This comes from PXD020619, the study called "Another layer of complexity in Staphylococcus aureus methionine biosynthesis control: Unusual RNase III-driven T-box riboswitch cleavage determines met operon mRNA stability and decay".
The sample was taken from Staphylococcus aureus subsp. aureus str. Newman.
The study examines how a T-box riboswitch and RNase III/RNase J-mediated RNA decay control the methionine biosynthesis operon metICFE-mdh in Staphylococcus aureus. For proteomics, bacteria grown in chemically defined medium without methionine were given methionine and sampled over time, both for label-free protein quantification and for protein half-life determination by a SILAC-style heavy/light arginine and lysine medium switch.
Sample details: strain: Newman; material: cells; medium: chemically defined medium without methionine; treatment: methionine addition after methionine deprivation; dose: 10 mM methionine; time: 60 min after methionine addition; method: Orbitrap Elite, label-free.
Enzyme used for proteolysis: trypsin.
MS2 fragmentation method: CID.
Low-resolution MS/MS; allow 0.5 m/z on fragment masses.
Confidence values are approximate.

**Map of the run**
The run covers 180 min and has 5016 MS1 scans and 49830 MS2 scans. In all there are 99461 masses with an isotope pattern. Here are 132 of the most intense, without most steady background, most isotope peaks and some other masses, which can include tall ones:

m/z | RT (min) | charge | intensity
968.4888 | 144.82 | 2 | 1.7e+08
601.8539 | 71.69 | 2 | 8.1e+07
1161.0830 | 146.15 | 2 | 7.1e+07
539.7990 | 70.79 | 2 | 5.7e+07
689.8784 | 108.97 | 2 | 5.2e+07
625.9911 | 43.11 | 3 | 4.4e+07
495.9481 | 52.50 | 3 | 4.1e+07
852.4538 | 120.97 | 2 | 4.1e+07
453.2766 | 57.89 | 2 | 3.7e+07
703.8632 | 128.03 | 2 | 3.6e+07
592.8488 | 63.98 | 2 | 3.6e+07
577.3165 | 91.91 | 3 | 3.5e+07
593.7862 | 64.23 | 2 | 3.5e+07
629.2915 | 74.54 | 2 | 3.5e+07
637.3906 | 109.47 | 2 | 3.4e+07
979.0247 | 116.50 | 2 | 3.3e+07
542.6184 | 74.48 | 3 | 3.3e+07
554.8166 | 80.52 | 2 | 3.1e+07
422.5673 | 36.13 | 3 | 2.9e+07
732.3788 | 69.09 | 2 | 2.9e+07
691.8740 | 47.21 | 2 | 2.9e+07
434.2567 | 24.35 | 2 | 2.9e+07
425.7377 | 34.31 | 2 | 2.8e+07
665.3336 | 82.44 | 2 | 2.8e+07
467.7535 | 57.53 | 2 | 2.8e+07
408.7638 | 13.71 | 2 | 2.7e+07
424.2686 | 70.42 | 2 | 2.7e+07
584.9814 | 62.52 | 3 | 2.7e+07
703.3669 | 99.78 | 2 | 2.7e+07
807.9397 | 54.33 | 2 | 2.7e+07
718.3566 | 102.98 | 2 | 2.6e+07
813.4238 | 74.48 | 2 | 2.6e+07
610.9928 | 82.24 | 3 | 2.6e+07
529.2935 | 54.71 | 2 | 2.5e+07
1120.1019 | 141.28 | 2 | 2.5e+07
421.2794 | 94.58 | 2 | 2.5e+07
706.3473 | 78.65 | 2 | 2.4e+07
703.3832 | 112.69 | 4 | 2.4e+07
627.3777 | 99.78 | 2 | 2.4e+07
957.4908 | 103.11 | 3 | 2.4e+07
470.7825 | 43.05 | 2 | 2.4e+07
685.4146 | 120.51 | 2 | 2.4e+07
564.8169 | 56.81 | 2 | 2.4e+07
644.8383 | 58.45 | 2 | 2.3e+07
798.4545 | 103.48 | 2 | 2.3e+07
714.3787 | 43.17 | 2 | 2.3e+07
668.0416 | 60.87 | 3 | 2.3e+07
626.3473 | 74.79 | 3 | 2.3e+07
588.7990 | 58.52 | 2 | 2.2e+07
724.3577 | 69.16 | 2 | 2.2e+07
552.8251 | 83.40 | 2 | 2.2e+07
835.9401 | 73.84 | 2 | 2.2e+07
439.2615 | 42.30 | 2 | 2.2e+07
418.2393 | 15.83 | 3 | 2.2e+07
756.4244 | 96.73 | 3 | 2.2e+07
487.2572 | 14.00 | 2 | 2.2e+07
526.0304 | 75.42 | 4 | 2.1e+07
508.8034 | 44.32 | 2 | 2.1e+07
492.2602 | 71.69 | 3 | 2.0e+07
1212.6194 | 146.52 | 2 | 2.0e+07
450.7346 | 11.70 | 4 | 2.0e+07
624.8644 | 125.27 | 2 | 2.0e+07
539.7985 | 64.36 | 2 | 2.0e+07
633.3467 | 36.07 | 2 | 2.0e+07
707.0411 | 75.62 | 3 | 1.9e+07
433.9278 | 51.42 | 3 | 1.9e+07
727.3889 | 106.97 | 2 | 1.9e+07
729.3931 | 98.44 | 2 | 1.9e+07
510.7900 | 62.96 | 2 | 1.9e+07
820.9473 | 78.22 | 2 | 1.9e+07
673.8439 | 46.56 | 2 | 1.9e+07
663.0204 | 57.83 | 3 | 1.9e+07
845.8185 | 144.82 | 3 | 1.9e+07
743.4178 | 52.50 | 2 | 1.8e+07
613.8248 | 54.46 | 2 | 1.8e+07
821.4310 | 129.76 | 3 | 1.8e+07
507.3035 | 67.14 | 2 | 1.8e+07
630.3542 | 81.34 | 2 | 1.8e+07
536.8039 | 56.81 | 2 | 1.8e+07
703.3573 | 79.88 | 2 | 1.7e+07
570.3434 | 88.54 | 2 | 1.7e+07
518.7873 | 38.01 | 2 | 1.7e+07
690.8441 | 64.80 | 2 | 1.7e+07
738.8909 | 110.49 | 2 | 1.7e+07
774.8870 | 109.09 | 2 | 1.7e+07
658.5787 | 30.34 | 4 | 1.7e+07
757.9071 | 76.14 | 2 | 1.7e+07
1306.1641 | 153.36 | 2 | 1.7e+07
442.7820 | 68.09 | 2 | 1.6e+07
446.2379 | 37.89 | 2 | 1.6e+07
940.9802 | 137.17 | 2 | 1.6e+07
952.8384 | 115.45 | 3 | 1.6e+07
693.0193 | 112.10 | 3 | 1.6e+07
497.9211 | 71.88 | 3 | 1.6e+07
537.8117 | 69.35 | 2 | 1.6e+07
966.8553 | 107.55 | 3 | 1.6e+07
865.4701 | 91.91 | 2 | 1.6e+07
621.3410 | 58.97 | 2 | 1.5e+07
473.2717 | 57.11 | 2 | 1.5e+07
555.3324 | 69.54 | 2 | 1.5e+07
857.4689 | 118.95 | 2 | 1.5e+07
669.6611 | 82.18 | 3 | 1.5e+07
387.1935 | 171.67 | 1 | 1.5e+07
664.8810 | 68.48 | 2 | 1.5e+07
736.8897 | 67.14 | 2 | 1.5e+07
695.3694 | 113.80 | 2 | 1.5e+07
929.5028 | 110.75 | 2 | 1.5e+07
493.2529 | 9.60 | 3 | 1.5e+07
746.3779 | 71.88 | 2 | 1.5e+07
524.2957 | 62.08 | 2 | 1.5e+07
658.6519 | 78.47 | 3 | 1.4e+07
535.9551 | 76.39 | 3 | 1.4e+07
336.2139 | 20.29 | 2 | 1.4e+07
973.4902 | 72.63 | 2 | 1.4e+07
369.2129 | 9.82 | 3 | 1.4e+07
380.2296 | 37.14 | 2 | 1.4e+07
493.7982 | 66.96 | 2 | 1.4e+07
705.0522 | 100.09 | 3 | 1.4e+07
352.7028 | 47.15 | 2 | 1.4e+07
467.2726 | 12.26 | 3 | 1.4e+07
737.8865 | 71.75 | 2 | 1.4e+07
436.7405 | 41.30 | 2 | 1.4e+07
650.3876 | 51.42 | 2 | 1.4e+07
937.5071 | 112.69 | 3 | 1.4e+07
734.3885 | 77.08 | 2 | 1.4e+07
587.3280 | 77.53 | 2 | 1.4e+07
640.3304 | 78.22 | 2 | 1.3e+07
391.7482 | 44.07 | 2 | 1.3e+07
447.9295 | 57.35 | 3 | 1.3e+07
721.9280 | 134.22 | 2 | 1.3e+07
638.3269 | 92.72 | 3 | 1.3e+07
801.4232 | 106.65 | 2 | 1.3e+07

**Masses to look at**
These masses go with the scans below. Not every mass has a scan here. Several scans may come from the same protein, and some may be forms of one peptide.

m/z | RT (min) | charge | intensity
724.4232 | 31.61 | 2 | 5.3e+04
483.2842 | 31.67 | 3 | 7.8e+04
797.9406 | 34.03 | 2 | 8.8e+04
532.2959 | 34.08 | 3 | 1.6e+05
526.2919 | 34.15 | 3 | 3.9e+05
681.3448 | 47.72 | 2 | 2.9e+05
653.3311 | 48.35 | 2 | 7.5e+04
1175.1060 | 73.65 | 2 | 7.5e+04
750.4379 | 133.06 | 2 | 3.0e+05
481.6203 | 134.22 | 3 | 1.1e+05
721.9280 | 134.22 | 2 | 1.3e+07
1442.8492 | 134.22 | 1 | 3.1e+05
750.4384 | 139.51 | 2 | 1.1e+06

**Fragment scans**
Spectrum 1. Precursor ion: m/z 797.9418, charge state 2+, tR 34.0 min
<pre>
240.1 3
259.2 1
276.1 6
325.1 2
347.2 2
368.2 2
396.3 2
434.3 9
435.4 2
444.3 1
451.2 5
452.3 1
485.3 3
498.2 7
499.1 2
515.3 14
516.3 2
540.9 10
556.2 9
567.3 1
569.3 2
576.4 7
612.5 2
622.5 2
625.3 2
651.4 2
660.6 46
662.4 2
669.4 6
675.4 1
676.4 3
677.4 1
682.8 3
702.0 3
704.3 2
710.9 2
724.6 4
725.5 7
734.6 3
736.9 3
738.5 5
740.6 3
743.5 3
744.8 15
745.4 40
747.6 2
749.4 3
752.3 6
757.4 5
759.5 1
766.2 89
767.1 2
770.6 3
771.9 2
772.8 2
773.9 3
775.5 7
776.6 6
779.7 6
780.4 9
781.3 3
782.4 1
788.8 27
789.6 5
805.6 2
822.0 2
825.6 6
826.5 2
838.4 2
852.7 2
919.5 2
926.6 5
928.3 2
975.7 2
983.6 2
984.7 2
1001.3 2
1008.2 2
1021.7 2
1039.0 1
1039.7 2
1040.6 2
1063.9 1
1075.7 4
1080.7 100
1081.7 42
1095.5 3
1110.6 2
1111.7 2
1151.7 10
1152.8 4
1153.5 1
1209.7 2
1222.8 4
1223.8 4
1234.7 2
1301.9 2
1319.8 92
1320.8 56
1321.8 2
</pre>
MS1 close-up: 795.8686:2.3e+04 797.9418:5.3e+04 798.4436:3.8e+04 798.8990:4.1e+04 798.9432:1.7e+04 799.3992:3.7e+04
Putative peptide: M(ox)KPAAPGTGVIAGGPVR
ID confidence: very strong
Source protein: Small ribosomal subunit protein uS5 (rpsE, P66578)
Assigned peaks: y5 at 485.3, y6 at 556.2, y9 at 825.6, y12 at 1080.7, y12++ at 540.9, y13 at 1151.7, y13++ at 576.4, y14 at 1222.8, y15 at 1319.8, y15++ at 660.6, y16++ at 724.6, b2 at 276.1, b5 at 515.3, b8 at 770.6, b5-NH3 at 498.2, b8-H2O at 752.3, parent-H2O++ at 788.8, b5-NH3 13C at 499.1, b5 13C at 516.3, y9 13C at 826.5, y12 13C at 1081.7, y13 13C at 1152.8, y14 13C at 1223.8, y15 13C at 1320.8

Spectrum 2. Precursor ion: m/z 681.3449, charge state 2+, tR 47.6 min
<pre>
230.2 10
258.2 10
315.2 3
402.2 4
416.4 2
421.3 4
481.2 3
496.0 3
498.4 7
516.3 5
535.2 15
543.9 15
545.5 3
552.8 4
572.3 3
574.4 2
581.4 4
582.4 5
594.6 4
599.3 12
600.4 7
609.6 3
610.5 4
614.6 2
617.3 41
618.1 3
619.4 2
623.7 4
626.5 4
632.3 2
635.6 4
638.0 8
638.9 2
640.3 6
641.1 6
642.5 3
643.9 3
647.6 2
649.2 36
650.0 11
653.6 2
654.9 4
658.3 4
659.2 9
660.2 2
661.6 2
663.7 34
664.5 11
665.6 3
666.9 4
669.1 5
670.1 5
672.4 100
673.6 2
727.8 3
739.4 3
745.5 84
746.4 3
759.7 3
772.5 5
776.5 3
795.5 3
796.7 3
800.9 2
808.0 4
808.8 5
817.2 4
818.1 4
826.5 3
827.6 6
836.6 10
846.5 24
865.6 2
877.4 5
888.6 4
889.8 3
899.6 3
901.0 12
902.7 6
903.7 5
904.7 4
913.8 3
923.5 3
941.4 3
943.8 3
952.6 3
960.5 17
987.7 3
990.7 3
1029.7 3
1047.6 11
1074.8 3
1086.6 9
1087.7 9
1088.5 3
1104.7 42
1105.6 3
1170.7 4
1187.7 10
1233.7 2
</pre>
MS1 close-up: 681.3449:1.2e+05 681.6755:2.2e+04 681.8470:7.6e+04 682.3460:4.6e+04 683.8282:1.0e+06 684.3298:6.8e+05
Putative peptide: (cam)-SLGSNTPINM(ox)VR
ID confidence: weak
Source protein: Small ribosomal subunit protein uS5 (rpsE, P66578), if the peptide is right
Assigned peaks: y3 at 421.3, y4 at 535.2, y6 at 745.5, y7 at 846.5, y8 at 960.5, y9 at 1047.6, y10 at 1104.7, b2 at 258.2, b3 at 315.2, b4 at 402.2, b5 at 516.3, b6 at 617.3, b8 at 827.6, b9 at 941.4, b11 at 1187.7, y9-H2O at 1029.7, y10-H2O at 1086.6, y10-H2O++ at 543.9, b6-H2O at 599.3, b9-H2O at 923.5, b11-NH3 at 1170.7, a2 at 230.2, parent-H2O++ at 672.4, b6 13C at 618.1, y6 13C at 746.4, y10 13C at 1105.6

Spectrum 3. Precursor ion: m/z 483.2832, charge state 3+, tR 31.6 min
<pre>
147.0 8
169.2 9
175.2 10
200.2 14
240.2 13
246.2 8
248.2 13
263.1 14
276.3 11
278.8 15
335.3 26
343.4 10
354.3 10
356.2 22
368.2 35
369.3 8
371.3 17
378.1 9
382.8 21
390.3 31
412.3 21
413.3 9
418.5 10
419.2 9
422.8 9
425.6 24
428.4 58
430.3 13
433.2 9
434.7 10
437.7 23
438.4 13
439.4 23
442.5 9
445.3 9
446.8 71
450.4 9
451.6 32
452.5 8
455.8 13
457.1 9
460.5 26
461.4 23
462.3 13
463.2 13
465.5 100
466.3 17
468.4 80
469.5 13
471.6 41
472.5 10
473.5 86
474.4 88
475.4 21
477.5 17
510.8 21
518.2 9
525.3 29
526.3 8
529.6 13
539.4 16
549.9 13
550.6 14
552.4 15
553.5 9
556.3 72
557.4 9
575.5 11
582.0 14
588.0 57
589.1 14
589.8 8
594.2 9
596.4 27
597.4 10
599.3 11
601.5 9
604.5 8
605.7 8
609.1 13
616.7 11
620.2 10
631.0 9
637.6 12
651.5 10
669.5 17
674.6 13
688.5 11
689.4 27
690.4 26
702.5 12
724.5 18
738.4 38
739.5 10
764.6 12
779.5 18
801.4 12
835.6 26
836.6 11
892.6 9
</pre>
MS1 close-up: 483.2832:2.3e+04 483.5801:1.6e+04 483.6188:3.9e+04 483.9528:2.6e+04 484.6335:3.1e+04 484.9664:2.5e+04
Putative peptide: KPAAPGTGVIAGGPVR
ID confidence: very strong
Source protein: Small ribosomal subunit protein uS5 (rpsE, P66578)
Assigned peaks: y1 at 175.2, y3 at 371.3, y4 at 428.4, y6 at 556.3, y7 at 669.5, b4 at 368.2, b5 at 465.5, b9 at 779.5, b9++ at 390.3, b10 at 892.6, b10++ at 446.8, b14++ at 588.0, b15++ at 637.6, b11-H2O++ at 473.5, b13++ or y6-NH3 at 539.4, b4 13C at 369.3, y6 13C at 557.4

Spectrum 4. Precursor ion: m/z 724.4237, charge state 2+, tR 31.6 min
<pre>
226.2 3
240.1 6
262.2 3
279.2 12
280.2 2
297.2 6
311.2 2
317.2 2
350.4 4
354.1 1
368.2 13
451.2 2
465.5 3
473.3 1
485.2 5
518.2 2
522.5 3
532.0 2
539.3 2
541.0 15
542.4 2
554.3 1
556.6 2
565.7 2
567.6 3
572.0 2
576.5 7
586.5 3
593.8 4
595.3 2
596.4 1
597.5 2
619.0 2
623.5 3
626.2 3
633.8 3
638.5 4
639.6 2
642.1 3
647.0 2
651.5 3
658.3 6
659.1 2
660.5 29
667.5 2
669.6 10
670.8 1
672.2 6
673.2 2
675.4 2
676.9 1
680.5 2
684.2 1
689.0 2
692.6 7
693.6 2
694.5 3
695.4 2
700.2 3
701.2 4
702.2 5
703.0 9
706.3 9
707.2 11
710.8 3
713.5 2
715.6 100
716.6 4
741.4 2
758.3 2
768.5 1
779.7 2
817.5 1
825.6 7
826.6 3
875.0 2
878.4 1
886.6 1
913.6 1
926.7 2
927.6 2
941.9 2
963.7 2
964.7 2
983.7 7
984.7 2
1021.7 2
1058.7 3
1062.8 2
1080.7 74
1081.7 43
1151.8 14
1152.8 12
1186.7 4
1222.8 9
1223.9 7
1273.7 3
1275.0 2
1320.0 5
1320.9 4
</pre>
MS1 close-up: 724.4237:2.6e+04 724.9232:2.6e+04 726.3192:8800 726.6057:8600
The same neutral mass as scan 3, in a different charge state and at about the same time. The peaks in common include scan 3's b4, b5, b9 and y7.
Putative peptide: KPAAPGTGVIAGGPVR
ID confidence: very strong
Source protein: Small ribosomal subunit protein uS5 (rpsE, P66578)
Assigned peaks: y5 at 485.2, y7 at 669.6, y9 at 825.6, y10 at 926.7, y11 at 983.7, y12 at 1080.7, y12++ at 541.0, y13 at 1151.8, y13++ at 576.5, y14 at 1222.8, y15++ at 660.5, b2 at 226.2, b3 at 297.2, b4 at 368.2, b5 at 465.5, b6 at 522.5, b7 at 623.5, b9 at 779.7, b11 at 963.7, b15 at 1273.7, y12-H2O at 1062.8, b3-H2O at 279.2, b4-H2O at 350.4, a7 at 595.3, parent-H2O++ at 715.6, y7 13C at 670.8, y9 13C at 826.6, y11 13C at 984.7, y12 13C at 1081.7, y13 13C at 1152.8, y14 13C at 1223.9

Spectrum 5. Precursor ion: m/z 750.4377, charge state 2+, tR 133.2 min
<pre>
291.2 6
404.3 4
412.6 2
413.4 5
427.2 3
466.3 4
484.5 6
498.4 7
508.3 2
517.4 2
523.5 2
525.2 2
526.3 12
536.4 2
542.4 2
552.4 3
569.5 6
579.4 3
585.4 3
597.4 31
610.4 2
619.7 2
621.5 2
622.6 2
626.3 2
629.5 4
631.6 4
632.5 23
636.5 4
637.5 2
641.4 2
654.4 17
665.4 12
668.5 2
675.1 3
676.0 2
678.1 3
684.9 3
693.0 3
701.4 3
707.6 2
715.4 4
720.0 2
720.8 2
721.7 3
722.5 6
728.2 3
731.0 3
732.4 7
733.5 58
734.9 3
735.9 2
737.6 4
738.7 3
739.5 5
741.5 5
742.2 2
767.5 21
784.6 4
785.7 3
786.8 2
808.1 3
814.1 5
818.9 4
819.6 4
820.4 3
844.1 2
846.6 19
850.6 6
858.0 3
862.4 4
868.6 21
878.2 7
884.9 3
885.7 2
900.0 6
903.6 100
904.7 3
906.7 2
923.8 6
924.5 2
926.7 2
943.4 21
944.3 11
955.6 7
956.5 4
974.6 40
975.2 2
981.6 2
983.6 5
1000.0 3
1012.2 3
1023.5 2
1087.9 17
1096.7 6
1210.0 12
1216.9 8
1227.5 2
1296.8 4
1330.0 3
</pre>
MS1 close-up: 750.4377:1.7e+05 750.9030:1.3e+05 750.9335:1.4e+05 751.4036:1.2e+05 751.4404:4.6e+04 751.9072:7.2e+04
Putative peptide: no reliable match

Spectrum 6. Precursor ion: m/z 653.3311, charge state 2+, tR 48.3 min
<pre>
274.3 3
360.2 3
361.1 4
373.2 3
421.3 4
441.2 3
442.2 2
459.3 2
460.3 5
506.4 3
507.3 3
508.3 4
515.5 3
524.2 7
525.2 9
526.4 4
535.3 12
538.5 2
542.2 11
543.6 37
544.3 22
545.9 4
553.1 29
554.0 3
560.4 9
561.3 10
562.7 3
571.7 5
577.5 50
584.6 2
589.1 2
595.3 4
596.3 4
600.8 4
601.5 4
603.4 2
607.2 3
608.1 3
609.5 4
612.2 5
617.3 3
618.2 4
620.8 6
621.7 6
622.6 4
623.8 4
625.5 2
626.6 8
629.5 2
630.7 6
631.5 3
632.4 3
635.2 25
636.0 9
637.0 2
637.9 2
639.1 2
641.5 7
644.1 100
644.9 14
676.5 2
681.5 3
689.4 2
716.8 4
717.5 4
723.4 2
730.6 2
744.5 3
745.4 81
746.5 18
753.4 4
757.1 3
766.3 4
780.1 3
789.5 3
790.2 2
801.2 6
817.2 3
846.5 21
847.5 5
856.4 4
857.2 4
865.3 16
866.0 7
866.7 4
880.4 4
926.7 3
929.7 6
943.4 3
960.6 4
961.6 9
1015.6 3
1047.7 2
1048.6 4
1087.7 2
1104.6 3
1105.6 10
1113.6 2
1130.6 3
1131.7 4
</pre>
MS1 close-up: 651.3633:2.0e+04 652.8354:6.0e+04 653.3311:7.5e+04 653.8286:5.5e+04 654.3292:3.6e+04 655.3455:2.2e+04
Putative peptide: SLGSN(deam)TPINM(ox)VR
ID confidence: weak
Runners-up: SLGSNTPINM(ox)VR at M+1 (very weak)
Source protein: Small ribosomal subunit protein uS5 (rpsE, P66578)
Assigned peaks (first sequence): y2 at 274.3, y3 at 421.3, y4 at 535.3, y6 at 745.4, y7 at 846.5, y8 at 961.6, y9 at 1048.6, y9++ at 525.2, y10 at 1105.6, b5 at 460.3, b6 at 561.3, b8-H2O at 753.4, b11-H2O at 1113.6, parent-H2O++ at 644.1, y6 13C at 746.5, y7 13C at 847.5

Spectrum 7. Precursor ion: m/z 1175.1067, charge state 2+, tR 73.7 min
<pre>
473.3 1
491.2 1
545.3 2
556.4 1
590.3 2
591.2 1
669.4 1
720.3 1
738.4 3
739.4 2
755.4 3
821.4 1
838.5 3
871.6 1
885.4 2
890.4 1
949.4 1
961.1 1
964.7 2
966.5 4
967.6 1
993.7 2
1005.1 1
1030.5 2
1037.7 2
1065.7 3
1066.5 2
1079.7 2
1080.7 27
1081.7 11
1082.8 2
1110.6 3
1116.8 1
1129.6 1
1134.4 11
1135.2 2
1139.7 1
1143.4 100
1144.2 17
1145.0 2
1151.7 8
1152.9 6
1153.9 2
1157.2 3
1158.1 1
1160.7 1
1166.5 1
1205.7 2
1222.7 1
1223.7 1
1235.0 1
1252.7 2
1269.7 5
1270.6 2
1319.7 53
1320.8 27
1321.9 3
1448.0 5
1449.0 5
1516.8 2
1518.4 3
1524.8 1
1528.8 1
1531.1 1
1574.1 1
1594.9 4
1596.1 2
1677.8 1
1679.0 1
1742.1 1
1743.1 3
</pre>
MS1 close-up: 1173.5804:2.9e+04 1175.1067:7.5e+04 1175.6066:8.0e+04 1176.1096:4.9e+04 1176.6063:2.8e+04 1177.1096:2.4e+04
Compared with scan 1, the neutral mass is about 754.33 Da heavier. The peaks in common include that scan's y12, y13 and y15. Moved by the same mass: that scan's b2 to 1030.5 (b9 here), b5 to 1269.7 (b12 here).
Putative peptide: (cam)-YGSGSVFM(ox)KPAAPGTGVIAGGPVR
ID confidence: weak
Source protein: Small ribosomal subunit protein uS5 (rpsE, P66578), if the peptide is right
Assigned peaks: y12 at 1080.7, y13 at 1151.7, y15 at 1319.7, y16 at 1448.0, y17 at 1594.9, b7 at 755.4, b9 at 1030.5, b12 at 1269.7, b7-NH3 at 738.4, b8-NH3 at 885.4, b10-NH3 at 1110.6, y12 13C at 1081.7, y13 13C at 1152.9, b12 13C at 1270.6, y15 13C at 1320.8, y16 13C at 1449.0, y17 13C at 1596.1

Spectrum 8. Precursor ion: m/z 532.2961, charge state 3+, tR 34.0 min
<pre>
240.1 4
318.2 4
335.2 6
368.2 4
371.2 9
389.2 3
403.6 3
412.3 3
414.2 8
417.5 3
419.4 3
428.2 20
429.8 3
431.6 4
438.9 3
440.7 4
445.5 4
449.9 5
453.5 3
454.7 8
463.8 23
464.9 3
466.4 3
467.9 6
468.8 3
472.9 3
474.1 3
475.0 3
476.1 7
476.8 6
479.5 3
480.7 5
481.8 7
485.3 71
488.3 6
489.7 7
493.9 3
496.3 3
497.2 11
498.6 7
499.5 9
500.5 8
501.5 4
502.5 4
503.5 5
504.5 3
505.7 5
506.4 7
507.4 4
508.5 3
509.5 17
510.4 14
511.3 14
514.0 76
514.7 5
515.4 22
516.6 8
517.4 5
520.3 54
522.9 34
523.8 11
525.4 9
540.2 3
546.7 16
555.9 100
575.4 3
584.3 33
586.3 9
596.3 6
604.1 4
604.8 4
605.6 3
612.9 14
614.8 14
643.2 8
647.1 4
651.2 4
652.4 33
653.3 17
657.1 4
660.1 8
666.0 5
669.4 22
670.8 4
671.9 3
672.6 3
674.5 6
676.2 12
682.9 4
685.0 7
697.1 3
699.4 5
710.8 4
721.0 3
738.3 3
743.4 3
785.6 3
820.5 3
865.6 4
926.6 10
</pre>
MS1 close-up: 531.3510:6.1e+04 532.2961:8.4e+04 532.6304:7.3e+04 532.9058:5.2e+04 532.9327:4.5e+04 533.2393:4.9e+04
Against scan 3, this peptide measures about 147.04 Da heavier. The peaks in common include scan 3's y3 and y4. Shifted by that mass, divided by the ion's charge: that scan's b4 to 515.4 (b5 here), b10++ to 520.3 (b11++ here).
Putative peptide: M(ox)KPAAPGTGVIAGGPVR
ID confidence: very strong
Source protein: Small ribosomal subunit protein uS5 (rpsE, P66578)
Assigned peaks: y3 at 371.2, y4 at 428.2, y5 at 485.3, b5 at 515.4, b9++ at 414.2, b11++ at 520.3, b12++ at 555.9, b13++ at 584.3, b14++ at 612.9, b5-H2O at 497.2, b12-H2O++ at 546.7, b10-H2O++ or y10-H2O++ at 454.7, b10++ or y10++ at 463.8, y7 or b7 at 669.4, y10 or b10 at 926.6, b5 13C at 516.6

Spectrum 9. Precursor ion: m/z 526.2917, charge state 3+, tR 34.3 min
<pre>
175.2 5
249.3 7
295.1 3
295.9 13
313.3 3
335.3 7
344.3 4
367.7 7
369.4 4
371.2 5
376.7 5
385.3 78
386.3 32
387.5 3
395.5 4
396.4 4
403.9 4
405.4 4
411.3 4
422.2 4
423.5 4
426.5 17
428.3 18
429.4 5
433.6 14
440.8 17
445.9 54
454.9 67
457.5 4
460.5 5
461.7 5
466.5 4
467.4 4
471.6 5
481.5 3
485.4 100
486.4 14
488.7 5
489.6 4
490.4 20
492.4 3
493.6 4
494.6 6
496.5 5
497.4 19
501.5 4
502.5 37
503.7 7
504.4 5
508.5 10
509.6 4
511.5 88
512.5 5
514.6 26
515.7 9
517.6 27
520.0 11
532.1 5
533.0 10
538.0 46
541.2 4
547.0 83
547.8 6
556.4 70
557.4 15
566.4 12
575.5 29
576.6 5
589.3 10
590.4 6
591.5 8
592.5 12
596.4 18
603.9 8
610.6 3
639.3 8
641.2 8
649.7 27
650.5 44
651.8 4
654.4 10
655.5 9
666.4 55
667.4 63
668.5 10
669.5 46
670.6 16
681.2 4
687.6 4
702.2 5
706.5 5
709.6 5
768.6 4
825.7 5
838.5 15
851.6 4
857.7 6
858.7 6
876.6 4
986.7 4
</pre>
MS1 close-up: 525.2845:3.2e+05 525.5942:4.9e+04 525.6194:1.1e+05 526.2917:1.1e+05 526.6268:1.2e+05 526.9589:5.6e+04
Putative peptide: no peptide assigned

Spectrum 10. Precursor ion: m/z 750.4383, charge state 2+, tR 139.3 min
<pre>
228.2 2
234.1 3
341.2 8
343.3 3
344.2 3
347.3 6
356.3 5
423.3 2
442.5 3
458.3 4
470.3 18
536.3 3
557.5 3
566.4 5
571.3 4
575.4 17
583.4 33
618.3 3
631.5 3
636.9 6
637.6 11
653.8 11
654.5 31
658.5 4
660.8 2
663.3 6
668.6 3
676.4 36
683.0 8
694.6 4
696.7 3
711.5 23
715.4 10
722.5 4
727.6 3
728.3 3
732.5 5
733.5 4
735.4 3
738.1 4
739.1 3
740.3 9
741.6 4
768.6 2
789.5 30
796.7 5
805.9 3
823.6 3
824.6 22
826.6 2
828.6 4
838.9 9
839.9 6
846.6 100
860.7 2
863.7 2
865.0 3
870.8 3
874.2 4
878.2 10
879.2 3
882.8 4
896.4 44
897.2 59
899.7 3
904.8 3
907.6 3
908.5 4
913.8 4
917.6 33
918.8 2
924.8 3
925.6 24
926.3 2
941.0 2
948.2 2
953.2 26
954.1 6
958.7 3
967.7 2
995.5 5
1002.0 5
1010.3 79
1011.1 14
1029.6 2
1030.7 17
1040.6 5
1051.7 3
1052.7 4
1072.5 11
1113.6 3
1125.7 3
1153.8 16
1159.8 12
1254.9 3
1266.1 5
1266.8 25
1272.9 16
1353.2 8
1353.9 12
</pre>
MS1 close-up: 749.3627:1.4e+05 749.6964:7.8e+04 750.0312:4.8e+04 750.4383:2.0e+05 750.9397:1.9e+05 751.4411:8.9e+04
Putative peptide: (cam)-AVLELAGITDILSK
ID confidence: moderate
Source protein: Small ribosomal subunit protein uS5 (rpsE, P66578), if the peptide is right
Assigned peaks: y2 at 234.1, y3 at 347.3, y5 at 575.4, y6 at 676.4, y7 at 789.5, y8 at 846.6, y9 at 917.6, y10 at 1030.7, y11 at 1159.8, y12 at 1272.9, b2 at 228.2, b3 at 341.2, b4 at 470.3, b5 at 583.4, b6 at 654.5, b7 at 711.5, b8 at 824.6, b9 at 925.6, b10 at 1040.6, b11 at 1153.8, b12 at 1266.8, b13 at 1353.9, y5-H2O at 557.5, y6-H2O at 658.5, y8-H2O at 828.6, y9-H2O at 899.7, b9-H2O at 907.6, y9 13C at 918.8

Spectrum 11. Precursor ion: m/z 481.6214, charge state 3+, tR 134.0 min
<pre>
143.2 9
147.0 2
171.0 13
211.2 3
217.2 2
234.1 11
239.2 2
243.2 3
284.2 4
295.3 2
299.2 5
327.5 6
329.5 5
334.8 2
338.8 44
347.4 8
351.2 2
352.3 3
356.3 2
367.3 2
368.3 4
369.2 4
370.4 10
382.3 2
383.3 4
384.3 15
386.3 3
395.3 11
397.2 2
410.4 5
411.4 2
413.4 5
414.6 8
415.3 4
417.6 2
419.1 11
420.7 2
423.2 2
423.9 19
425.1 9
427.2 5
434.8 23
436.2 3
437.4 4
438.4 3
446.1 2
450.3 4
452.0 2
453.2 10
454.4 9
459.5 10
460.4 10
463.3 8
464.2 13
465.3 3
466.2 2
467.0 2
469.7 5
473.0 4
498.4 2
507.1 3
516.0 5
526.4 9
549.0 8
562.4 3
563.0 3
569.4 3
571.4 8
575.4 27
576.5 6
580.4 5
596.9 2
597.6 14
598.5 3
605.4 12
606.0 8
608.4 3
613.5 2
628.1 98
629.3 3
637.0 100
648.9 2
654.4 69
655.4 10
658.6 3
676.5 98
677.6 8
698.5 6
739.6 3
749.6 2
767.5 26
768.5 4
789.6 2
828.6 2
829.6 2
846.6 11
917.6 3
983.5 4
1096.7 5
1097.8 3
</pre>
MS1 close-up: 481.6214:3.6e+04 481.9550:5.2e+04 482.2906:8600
Putative peptide: AVLELAGITDILSK
ID confidence: very strong
Source protein: Small ribosomal subunit protein uS5 (rpsE, P66578)
Assigned peaks: y2 at 234.1, y3 at 347.4, y4 at 460.4, y5 at 575.4, y6 at 676.5, y6++ at 338.8, y7 at 789.6, y8 at 846.6, y8++ at 423.9, y9 at 917.6, y9++ at 459.5, y10++ at 516.0, y12++ at 637.0, b2 at 171.0, b3 at 284.2, b4 at 413.4, b5 at 526.4, b6 at 597.6, b7 at 654.4, b8 at 767.5, b8++ at 384.3, b9++ at 434.8, b10 at 983.5, b11 at 1096.7, b12++ at 605.4, y2-NH3 at 217.2, y11-H2O++ at 571.4, y12-H2O++ at 628.1, a2 at 143.2, y7++ or b4-H2O at 395.3, y5 13C at 576.5, b6 13C at 598.5, b7 13C at 655.4, y6 13C at 677.6, b8 13C at 768.5, b11 13C at 1097.8

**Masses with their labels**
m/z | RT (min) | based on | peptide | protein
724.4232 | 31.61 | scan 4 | KPAAPGTGVIAGGPVR | rpsE
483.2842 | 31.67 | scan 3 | KPAAPGTGVIAGGPVR | rpsE
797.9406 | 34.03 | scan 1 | M(ox)KPAAPGTGVIAGGPVR | rpsE
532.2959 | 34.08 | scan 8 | M(ox)KPAAPGTGVIAGGPVR | rpsE
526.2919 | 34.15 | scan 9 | unknown | -
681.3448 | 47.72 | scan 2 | (cam)-SLGSNTPINM(ox)VR (uncertain) | rpsE, if the peptide is right
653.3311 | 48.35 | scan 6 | SLGSN(deam)TPINM(ox)VR (uncertain) | rpsE
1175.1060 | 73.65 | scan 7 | (cam)-YGSGSVFM(ox)KPAAPGTGVIAGGPVR (uncertain) | rpsE, if the peptide is right
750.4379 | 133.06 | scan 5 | unknown | -
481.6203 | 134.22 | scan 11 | AVLELAGITDILSK | rpsE
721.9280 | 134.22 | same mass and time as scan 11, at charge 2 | AVLELAGITDILSK | rpsE
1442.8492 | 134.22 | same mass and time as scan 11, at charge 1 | AVLELAGITDILSK | rpsE
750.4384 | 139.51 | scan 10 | (cam)-AVLELAGITDILSK (uncertain) | rpsE, if the peptide is right

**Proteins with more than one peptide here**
- Scans 1, 3, 4, 6, 8 and 11: 4 peptides of Small ribosomal subunit protein uS5 (rpsE, P66578). These scans cover residues 96-138 of its 166 residues. Scans 2, 7 and 10 may belong here too.